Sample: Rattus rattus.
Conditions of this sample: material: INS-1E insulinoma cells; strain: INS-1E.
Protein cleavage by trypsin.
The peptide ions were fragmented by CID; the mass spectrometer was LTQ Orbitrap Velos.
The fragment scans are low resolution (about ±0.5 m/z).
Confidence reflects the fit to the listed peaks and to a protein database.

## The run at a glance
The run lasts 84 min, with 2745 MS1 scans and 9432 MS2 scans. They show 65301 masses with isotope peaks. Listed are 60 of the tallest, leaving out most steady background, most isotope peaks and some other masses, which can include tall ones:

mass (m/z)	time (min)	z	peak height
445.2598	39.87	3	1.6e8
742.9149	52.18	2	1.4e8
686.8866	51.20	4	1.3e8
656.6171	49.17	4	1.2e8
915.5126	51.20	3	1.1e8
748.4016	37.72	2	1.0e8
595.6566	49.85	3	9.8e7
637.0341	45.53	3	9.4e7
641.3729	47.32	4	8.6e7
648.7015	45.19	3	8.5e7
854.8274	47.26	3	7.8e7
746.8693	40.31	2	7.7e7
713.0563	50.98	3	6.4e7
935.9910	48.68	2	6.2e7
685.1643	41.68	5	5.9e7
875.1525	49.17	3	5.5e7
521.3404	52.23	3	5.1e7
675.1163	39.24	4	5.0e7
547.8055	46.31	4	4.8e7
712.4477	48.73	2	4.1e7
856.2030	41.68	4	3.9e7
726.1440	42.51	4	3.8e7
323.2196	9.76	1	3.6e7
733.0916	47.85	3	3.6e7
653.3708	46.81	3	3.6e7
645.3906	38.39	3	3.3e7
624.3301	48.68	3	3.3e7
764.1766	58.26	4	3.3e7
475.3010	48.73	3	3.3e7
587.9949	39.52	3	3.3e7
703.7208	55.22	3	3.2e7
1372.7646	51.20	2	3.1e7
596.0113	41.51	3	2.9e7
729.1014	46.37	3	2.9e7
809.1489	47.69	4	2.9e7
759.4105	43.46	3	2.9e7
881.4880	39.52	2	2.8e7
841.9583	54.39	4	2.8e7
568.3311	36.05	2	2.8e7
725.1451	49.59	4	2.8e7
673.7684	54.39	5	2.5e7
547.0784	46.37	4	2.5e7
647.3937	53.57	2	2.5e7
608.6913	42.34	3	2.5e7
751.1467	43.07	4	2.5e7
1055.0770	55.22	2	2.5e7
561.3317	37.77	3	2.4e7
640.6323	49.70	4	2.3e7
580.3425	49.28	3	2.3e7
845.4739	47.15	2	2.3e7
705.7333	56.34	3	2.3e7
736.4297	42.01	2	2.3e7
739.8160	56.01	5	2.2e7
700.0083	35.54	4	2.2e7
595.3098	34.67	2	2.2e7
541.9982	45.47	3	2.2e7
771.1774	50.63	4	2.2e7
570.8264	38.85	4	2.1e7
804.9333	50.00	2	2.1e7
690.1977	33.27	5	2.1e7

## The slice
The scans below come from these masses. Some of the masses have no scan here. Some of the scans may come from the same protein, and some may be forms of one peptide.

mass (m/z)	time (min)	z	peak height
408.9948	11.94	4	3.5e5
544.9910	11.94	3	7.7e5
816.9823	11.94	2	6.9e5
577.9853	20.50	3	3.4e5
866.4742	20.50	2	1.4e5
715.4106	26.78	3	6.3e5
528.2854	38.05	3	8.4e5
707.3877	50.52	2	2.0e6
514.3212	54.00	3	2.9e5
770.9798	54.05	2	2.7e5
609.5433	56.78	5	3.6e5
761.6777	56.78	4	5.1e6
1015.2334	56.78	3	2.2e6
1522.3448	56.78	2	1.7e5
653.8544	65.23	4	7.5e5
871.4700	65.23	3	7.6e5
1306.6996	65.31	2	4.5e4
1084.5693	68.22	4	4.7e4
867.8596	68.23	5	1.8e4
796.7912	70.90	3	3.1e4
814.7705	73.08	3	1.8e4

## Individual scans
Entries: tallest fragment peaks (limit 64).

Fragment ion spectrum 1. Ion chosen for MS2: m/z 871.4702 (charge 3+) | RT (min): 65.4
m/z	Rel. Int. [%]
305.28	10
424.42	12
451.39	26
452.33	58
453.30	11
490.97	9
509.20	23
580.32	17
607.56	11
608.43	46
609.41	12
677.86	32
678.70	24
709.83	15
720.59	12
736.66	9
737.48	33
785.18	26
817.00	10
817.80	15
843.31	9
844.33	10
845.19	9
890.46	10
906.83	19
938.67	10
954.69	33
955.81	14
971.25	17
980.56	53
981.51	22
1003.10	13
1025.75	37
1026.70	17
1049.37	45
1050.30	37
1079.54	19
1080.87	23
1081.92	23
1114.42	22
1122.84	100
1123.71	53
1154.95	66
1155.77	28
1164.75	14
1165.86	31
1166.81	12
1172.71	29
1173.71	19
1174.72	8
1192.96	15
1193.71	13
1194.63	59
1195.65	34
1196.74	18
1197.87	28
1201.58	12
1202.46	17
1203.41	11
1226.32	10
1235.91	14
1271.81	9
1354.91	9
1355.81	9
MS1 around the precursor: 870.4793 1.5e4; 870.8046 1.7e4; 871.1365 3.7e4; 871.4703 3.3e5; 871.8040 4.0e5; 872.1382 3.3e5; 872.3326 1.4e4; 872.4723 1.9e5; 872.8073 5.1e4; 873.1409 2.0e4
Suggested sequence: (+304.21)-FGVEQDVDM(+15.99)VFASFIRK(+304.21)
Probability correct: 99%
Close rivals: none in contention
Matched peaks: 451.39 (y1) | 452.33 (b1) | 453.30 (b1 M+1) | 607.56 (y2) | 608.43 (b3) | 609.41 (b3 M+1) | 709.83 (y9(2+)) | 720.59 (y3) | 737.48 (b4) | 817.00 (y11(2+)) | 938.67 (y13(2+)) | 954.69 (y5) | 955.81 (y5 M+1) | 980.56 (b6) | 981.51 (b6 M+1) | 1003.10 (y14(2+)) | 1025.75 (y6) | 1026.70 (y6 M+1) | 1079.54 (b7) | 1081.92 (b16(2+)) | 1172.71 (y7) | 1173.71 (y7 M+1) | 1194.63 (b8) | 1195.65 (b8 M+1) | 1271.81 (y8)

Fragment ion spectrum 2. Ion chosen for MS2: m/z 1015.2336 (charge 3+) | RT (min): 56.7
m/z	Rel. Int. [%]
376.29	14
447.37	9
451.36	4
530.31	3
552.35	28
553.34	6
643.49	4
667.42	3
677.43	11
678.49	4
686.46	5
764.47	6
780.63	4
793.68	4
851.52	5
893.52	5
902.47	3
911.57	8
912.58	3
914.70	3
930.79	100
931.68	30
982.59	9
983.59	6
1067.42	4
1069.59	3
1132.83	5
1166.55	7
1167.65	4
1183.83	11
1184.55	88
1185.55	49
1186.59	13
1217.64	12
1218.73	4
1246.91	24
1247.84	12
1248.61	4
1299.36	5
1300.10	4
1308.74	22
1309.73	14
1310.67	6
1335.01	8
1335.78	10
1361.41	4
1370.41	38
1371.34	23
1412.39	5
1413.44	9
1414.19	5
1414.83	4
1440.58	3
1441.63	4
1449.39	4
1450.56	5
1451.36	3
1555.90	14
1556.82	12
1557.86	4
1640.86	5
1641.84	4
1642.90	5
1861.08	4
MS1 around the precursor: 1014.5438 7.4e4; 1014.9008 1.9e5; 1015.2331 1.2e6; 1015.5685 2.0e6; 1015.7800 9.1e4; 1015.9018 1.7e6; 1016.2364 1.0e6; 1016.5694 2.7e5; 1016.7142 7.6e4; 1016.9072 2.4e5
Suggested sequence: (+304.21)-AATESFASDPILYRPVAVALDTK(+304.21)
Probability correct: 99%
Close rivals: none in contention
Matched peaks: 376.29 (b1) | 447.37 (b2) | 451.36 (y1) | 530.31 (b3-18) | 552.35 (y2) | 553.34 (y2 M+1) | 667.42 (y3) | 677.43 (b4) | 678.49 (b4 M+1) | 764.47 (b5) | 780.63 (y4) | 851.52 (y5) | 893.52 (b6-18) | 911.57 (b6) | 912.58 (b6 M+1) | 930.79 (y14(2+)) | 982.59 (b7) | 983.59 (b7 M+1) | 1067.42 (y17(2+)) | 1069.59 (b8) | 1132.83 (b19(2+)) | 1166.55 (b9-18) | 1167.65 (b9-18 M+1) | 1184.55 (b9 or y19(2+)) | 1217.64 (y9) | 1218.73 (y9 M+1) | 1246.91 (b21(2+)) | 1299.36 (y21(2+)) | 1335.01 (y22(2+))

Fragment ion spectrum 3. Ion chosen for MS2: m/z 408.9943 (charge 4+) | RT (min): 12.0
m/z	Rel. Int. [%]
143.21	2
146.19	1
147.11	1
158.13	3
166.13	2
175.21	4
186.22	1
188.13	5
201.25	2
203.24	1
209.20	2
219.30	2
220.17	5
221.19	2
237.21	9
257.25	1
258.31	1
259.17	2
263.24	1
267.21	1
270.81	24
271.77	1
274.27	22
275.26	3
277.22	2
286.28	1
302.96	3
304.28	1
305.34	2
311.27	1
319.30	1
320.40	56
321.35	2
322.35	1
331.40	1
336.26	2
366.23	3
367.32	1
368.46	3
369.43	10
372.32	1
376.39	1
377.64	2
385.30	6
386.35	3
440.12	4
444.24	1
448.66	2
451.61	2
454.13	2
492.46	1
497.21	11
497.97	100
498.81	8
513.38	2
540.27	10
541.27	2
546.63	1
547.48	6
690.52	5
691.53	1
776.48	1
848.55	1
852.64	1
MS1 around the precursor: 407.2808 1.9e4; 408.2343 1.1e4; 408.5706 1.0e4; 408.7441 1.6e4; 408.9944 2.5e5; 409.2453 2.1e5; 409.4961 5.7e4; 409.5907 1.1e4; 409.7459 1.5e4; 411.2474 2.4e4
Suggested sequence: (+304.21)-K(+304.21)AADVHEVR
Probability correct: 99%
Close rivals: none in contention
Matched peaks: 158.13 (y1-17) | 175.21 (y1) | 270.81 (y4(2+)) | 274.27 (y2) | 320.40 (y5(2+)) | 369.43 (b1(2+) or y6-17(2+)) | 385.30 (y3-18) | 497.97 (b4(2+)) | 540.27 (y4) | 541.27 (y4 M+1) | 547.48 (b5(2+))

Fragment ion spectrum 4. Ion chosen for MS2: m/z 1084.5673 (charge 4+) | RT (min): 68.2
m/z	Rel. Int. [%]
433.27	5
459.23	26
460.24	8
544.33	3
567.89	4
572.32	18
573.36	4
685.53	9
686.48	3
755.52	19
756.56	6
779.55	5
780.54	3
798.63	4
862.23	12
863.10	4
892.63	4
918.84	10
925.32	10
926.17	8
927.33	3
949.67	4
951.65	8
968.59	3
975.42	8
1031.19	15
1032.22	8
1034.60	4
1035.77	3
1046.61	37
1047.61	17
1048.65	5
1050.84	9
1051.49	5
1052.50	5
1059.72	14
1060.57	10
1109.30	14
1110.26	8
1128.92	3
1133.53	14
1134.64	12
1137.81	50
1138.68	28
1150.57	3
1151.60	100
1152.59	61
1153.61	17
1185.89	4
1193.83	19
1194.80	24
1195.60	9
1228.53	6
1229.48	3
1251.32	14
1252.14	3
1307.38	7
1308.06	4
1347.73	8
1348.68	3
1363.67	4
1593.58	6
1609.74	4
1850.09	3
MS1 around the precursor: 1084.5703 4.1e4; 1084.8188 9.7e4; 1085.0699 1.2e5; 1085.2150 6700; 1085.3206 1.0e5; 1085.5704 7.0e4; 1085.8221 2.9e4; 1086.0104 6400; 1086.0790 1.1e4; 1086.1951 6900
Suggested sequence: (+304.21)-QAFQGDTVPVFDLLILGVGPDGHTC(+57.02)SLFPGHPLLQER
Probability correct: 99%
Close rivals: none in contention
Matched peaks: 433.27 (b1) | 755.52 (y6) | 756.56 (y6 M+1) | 779.55 (b4) | 780.54 (b4 M+1) | 862.23 (b13(2+)) | 892.63 (y7) | 918.84 (b14(2+)) | 925.32 (y16(2+)) | 949.67 (y8) | 951.65 (b6) | 975.42 (b15(2+)) | 1031.19 (y18(2+)) | 1034.60 (b7-18) | 1046.61 (y9) | 1047.61 (y9 M+1) | 1050.84 (y19-18(2+)) | 1052.50 (b7) | 1059.72 (y19(2+)) | 1109.30 (y20(2+)) | 1133.53 (b8-18) | 1137.81 (y21(2+)) | 1151.60 (b8) | 1152.59 (b8 M+1) | 1193.83 (y10) | 1307.38 (y24(2+)) | 1347.73 (b10) | 1348.68 (b10 M+1) | 1363.67 (y25(2+)) | 1609.74 (b12)

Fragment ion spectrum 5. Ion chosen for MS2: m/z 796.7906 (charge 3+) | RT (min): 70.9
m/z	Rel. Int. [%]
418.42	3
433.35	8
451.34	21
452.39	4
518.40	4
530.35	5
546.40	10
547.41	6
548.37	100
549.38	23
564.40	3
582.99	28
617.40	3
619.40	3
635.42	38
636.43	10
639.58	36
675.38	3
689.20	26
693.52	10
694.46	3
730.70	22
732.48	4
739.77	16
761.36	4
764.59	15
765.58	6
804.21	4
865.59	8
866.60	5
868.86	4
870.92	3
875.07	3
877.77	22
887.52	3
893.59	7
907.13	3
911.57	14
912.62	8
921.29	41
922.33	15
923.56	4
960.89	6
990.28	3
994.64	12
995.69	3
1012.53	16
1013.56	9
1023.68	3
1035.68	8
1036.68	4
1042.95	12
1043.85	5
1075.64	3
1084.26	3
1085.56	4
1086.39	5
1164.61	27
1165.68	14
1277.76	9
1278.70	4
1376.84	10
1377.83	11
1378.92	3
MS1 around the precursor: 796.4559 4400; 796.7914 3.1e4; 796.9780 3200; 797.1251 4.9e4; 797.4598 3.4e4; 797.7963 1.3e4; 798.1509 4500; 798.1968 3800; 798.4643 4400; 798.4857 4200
Suggested sequence: (+304.21)-QLFTAGLELVTEFSPK(+304.21)
Probability correct: 99%
Close rivals: none in contention
Matched peaks: 451.34 (y1) | 452.39 (y1 M+1) | 518.40 (a2) | 530.35 (y2-18) | 546.40 (b2) | 548.37 (y2) | 549.38 (y2 M+1) | 582.99 (b8(2+)) | 617.40 (y3-18) | 635.42 (y3) | 636.43 (y3 M+1) | 639.58 (b9(2+)) | 675.38 (b3-18) | 689.20 (b10(2+)) | 693.52 (b3) | 694.46 (b3 M+1) | 730.70 (b11-18(2+)) | 739.77 (b11(2+)) | 804.21 (b12(2+)) | 865.59 (b5) | 866.60 (b5 M+1) | 877.77 (b13(2+)) | 893.59 (y5-18) | 911.57 (y5) | 912.62 (y5 M+1) | 921.29 (b14(2+)) | 994.64 (y6-18) | 995.69 (y6-18 M+1) | 1012.53 (y6) | 1013.56 (y6 M+1) | 1035.68 (b7) | 1036.68 (b7 M+1) | 1164.61 (b8) | 1165.68 (b8 M+1) | 1277.76 (b9) | 1278.70 (b9 M+1) | 1376.84 (b10) | 1377.83 (b10 M+1)

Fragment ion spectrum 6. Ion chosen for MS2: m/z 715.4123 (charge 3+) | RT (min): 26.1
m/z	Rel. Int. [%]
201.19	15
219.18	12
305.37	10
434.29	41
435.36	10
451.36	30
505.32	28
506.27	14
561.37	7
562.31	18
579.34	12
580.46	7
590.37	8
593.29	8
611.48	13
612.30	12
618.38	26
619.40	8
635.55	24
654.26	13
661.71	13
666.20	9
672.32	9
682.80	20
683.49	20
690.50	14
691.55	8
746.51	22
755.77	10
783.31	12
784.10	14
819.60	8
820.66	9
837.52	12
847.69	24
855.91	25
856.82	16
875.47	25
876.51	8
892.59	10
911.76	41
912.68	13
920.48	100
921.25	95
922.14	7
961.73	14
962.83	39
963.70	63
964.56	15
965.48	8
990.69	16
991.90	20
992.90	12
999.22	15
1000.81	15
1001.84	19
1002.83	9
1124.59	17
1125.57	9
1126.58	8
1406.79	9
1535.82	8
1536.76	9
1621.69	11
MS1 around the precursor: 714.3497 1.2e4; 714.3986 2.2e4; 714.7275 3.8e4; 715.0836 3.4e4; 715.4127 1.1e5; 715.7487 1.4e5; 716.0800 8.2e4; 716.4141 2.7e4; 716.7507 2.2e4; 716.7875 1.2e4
Suggested sequence: (+304.21)-EALQEK(+304.21)EEQK(+304.21)
Probability correct: 99%
Close rivals: none in contention
Matched peaks: 434.29 (b1) | 435.36 (b1 M+1) | 451.36 (y1) | 505.32 (b2) | 561.37 (y2-18) | 562.31 (y2-17) | 579.34 (y2) | 590.37 (a3) | 618.38 (b3) | 619.40 (b3 M+1) | 635.55 (y5(2+)) | 654.26 (b6(2+)) | 690.50 (y3-18) | 691.55 (y3-18 M+1) | 746.51 (b4) | 783.31 (b8(2+)) | 819.60 (y4-18) | 820.66 (y8(2+)) | 837.52 (y4) | 847.69 (b9(2+)) | 855.91 (y9(2+)) | 875.47 (b5) | 876.51 (b5 M+1)

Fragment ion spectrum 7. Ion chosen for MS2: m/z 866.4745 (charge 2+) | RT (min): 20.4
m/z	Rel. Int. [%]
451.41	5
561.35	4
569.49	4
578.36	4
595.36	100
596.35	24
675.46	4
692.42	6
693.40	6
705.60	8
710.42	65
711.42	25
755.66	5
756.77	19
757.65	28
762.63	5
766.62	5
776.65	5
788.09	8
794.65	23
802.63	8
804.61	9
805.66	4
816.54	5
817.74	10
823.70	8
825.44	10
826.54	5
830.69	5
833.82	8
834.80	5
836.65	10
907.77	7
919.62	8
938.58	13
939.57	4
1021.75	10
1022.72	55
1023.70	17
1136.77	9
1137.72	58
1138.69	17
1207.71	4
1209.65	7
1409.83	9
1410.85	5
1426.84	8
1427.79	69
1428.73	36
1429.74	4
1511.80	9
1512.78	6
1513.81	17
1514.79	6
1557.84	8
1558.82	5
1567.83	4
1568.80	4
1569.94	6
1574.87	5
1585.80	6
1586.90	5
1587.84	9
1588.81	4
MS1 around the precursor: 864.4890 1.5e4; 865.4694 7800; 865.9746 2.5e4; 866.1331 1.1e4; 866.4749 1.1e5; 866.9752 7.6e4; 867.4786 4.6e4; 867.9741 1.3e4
Suggested sequence: (+304.21)-GK(+304.21)LDDYQER
Probability correct: 99%
Close rivals: none in contention
Matched peaks: 578.36 (y4-17) | 595.36 (y4) | 596.35 (y4 M+1) | 692.42 (y5-18) | 710.42 (y5) | 711.42 (y5 M+1) | 766.62 (a2) | 776.65 (b2-18) | 794.65 (b2) | 825.44 (y6) | 826.54 (y6 M+1) | 907.77 (b3) | 938.58 (y7) | 939.57 (y7 M+1) | 1022.72 (b4) | 1023.70 (b4 M+1) | 1137.72 (b5) | 1138.69 (b5 M+1) | 1557.84 (b8) | 1558.82 (b8 M+1)

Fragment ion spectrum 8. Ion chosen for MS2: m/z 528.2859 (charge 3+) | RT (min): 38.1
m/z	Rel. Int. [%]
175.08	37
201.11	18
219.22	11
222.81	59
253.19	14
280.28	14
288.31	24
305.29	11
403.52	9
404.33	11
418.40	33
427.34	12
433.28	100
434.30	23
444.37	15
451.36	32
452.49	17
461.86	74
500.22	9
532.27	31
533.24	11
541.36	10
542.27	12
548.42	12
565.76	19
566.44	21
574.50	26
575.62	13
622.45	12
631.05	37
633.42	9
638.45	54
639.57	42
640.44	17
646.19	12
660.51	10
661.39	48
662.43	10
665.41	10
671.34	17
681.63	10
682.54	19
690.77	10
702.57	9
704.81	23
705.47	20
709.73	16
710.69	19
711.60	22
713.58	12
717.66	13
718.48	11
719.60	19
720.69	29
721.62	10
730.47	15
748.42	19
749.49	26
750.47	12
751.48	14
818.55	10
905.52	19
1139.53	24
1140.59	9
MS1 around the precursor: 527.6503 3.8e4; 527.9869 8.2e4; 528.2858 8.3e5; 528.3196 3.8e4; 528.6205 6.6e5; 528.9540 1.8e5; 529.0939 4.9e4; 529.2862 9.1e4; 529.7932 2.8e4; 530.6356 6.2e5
Suggested sequence: (+304.21)-QVESFEDLRR
Probability correct: 99%
Close rivals: none in contention
Matched peaks: 175.08 (y1) | 222.81 (y3(2+)) | 280.28 (y4(2+)) | 418.40 (y6(2+)) | 433.28 (b1) | 434.30 (b1 M+1) | 444.37 (y3) | 461.86 (y7(2+)) | 532.27 (b2) | 533.24 (b2 M+1) | 542.27 (y4-17) | 633.42 (a3) | 661.39 (b3) | 662.43 (b3 M+1) | 671.34 (y5-17) | 704.81 (b9(2+)) | 748.42 (b4) | 1139.53 (b7) | 1140.59 (b7 M+1)

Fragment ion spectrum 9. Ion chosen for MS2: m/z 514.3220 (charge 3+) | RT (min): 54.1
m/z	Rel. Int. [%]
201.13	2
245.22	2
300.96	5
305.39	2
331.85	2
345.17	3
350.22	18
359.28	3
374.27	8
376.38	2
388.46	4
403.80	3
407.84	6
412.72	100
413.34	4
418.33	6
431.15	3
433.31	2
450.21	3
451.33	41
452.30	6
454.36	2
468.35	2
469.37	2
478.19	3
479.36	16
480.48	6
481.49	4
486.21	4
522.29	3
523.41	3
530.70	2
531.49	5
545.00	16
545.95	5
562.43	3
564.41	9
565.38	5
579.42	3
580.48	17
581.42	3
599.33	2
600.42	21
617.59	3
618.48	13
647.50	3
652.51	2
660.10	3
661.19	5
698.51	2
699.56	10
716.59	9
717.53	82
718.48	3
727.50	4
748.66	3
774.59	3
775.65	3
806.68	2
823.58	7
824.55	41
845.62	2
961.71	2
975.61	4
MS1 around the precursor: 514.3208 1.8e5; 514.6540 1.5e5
Suggested sequence: (+304.21)-LLSVPFEK(+304.21)
Probability correct: 99%
Close rivals: none in contention
Matched peaks: 350.22 (b4-18(2+)) | 359.28 (b4(2+)) | 407.84 (b5(2+)) | 412.72 (y4(2+)) | 418.33 (b1) | 451.33 (y1) | 452.30 (y1 M+1) | 531.49 (b2) | 580.48 (y2) | 581.42 (y2 M+1) | 600.42 (b3-18) | 618.48 (b3) | 699.56 (b4-18) | 717.53 (b4) | 718.48 (b4 M+1) | 727.50 (y3) | 824.55 (y4) | 961.71 (b6)

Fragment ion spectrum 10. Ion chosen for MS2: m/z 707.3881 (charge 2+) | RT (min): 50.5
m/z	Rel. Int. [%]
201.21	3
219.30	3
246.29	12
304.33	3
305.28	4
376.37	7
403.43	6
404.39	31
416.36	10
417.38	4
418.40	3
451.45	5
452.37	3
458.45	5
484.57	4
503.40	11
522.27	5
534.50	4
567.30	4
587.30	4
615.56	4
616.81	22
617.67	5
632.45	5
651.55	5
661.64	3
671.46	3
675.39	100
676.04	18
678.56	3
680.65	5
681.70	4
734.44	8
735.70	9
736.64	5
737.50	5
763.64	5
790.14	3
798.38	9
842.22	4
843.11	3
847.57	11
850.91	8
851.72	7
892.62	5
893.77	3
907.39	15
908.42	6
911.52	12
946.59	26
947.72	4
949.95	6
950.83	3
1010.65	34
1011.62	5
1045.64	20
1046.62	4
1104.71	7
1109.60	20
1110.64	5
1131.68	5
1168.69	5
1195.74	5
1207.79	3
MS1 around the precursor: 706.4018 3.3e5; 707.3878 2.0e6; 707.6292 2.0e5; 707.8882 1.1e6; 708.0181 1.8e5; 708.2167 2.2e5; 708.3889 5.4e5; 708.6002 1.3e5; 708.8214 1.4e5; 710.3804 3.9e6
Suggested sequence: (+304.21)-VVLFEM(+15.99)EAR
Probability correct: 99%
Close rivals: none in contention
Matched peaks: 246.29 (y2) | 376.37 (a1) | 404.39 (b1) | 503.40 (b2) | 522.27 (y4) | 763.64 (b4) | 798.38 (y6) | 892.62 (b5) | 893.77 (b5 M+1) | 911.52 (y7) | 1010.65 (y8) | 1011.62 (y8 M+1) | 1168.69 (b7)

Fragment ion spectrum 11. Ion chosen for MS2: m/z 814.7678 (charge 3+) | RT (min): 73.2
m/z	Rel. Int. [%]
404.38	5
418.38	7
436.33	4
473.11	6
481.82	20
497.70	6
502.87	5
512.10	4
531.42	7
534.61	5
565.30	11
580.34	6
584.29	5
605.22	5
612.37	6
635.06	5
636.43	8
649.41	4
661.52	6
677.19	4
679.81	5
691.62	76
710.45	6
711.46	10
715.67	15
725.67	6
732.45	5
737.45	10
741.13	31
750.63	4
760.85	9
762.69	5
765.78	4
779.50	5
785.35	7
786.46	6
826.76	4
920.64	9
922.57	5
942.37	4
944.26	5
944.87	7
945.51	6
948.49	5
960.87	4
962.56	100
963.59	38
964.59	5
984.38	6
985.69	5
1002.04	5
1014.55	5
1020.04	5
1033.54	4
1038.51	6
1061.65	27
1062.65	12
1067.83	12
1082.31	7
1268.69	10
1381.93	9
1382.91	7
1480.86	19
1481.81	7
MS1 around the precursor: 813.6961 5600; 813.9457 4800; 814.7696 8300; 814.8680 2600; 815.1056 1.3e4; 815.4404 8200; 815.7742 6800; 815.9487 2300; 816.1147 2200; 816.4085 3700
Suggested sequence: (+304.21)-IIM(+15.99)ELFSNIVPQTAENFR
Probability correct: 99%
Close rivals: none in contention
Matched peaks: 418.38 (b1) | 436.33 (y3) | 481.82 (y8(2+)) | 565.30 (y4) | 636.43 (y5) | 691.62 (b9(2+)) | 737.45 (y6) | 741.13 (b10(2+)) | 920.64 (b5) | 945.51 (y8-17) | 962.56 (y8) | 963.59 (y8 M+1) | 1061.65 (y9) | 1062.65 (y9 M+1) | 1067.83 (b6) | 1268.69 (b8) | 1381.93 (b9) | 1382.91 (b9 M+1) | 1480.86 (b10) | 1481.81 (b10 M+1)

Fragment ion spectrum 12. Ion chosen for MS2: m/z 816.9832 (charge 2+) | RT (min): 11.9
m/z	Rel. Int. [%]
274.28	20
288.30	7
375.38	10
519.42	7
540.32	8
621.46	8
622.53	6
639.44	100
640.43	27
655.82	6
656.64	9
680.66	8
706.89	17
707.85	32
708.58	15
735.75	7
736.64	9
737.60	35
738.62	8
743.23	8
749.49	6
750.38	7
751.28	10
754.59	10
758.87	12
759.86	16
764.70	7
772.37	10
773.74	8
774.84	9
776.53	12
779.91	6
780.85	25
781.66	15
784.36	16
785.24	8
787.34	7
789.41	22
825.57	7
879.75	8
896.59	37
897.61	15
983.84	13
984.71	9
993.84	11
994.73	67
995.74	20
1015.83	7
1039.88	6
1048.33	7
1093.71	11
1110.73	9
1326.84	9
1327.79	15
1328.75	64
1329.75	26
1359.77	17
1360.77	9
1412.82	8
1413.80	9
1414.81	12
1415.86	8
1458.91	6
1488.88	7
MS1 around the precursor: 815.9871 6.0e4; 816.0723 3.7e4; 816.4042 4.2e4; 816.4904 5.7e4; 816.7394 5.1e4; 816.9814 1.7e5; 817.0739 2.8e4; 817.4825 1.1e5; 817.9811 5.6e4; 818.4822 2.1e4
Suggested sequence: (+304.21)-K(+304.21)AADVHEVR
Probability correct: 99%
Close rivals: none in contention
Matched peaks: 274.28 (y2) | 540.32 (y4) | 621.46 (y5-18) | 639.44 (y5) | 640.43 (y5 M+1) | 680.66 (b7(2+)) | 737.60 (b1) | 738.62 (b1 M+1) | 754.59 (y6) | 825.57 (y7) | 879.75 (b3) | 896.59 (y8) | 897.61 (y8 M+1) | 994.73 (b4) | 995.74 (b4 M+1) | 1093.71 (b5) | 1359.77 (b7) | 1360.77 (b7 M+1) | 1458.91 (b8)

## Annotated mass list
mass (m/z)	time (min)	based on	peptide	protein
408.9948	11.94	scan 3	(+304.21)-K(+304.21)AADVHEVR	Pkm
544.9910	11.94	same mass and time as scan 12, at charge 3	(+304.21)-K(+304.21)AADVHEVR	Pkm
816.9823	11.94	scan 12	(+304.21)-K(+304.21)AADVHEVR	Pkm
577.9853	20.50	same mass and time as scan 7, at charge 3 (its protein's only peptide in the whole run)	(+304.21)-GK(+304.21)LDDYQER	Caprin1 (rests on one peptide)
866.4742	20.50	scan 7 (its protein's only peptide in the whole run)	(+304.21)-GK(+304.21)LDDYQER	Caprin1 (rests on one peptide)
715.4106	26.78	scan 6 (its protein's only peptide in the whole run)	(+304.21)-EALQEK(+304.21)EEQK(+304.21)	Sf3b2 (rests on one peptide)
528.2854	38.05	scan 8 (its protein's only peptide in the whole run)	(+304.21)-QVESFEDLRR	Thoc2 (rests on one peptide)
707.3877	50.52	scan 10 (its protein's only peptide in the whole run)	(+304.21)-VVLFEM(+15.99)EAR	Cpne3 (rests on one peptide)
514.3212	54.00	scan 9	(+304.21)-LLSVPFEK(+304.21)	Pgls
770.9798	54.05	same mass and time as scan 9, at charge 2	(+304.21)-LLSVPFEK(+304.21)	Pgls
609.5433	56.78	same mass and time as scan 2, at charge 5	(+304.21)-AATESFASDPILYRPVAVALDTK(+304.21)	Pkm
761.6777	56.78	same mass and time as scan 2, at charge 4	(+304.21)-AATESFASDPILYRPVAVALDTK(+304.21)	Pkm
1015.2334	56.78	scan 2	(+304.21)-AATESFASDPILYRPVAVALDTK(+304.21)	Pkm
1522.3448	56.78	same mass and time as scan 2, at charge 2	(+304.21)-AATESFASDPILYRPVAVALDTK(+304.21)	Pkm
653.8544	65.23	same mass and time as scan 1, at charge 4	(+304.21)-FGVEQDVDM(+15.99)VFASFIRK(+304.21)	Pkm
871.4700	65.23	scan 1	(+304.21)-FGVEQDVDM(+15.99)VFASFIRK(+304.21)	Pkm
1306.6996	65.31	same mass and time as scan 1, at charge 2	(+304.21)-FGVEQDVDM(+15.99)VFASFIRK(+304.21)	Pkm
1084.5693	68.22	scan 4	(+304.21)-QAFQGDTVPVFDLLILGVGPDGHTC(+57.02)SLFPGHPLLQER	Pgls
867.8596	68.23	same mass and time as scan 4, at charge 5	(+304.21)-QAFQGDTVPVFDLLILGVGPDGHTC(+57.02)SLFPGHPLLQER	Pgls
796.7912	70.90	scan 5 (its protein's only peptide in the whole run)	(+304.21)-QLFTAGLELVTEFSPK(+304.21)	Ints8 (rests on one peptide)
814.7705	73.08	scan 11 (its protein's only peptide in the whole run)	(+304.21)-IIM(+15.99)ELFSNIVPQTAENFR	Ranbp2 (rests on one peptide)

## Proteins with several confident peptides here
- Scans 1, 2, 3 and 12: 3 peptides of Pyruvate kinase PKM (Pkm, P11980, Rattus norvegicus). These scans cover residues 93-115 and 231-255 of its 531 residues.
- Scans 4 and 9: 2 peptides of 6-phosphogluconolactonase (Pgls, P85971, Rattus norvegicus). These scans cover residues 132-168 and 246-253 of its 257 residues.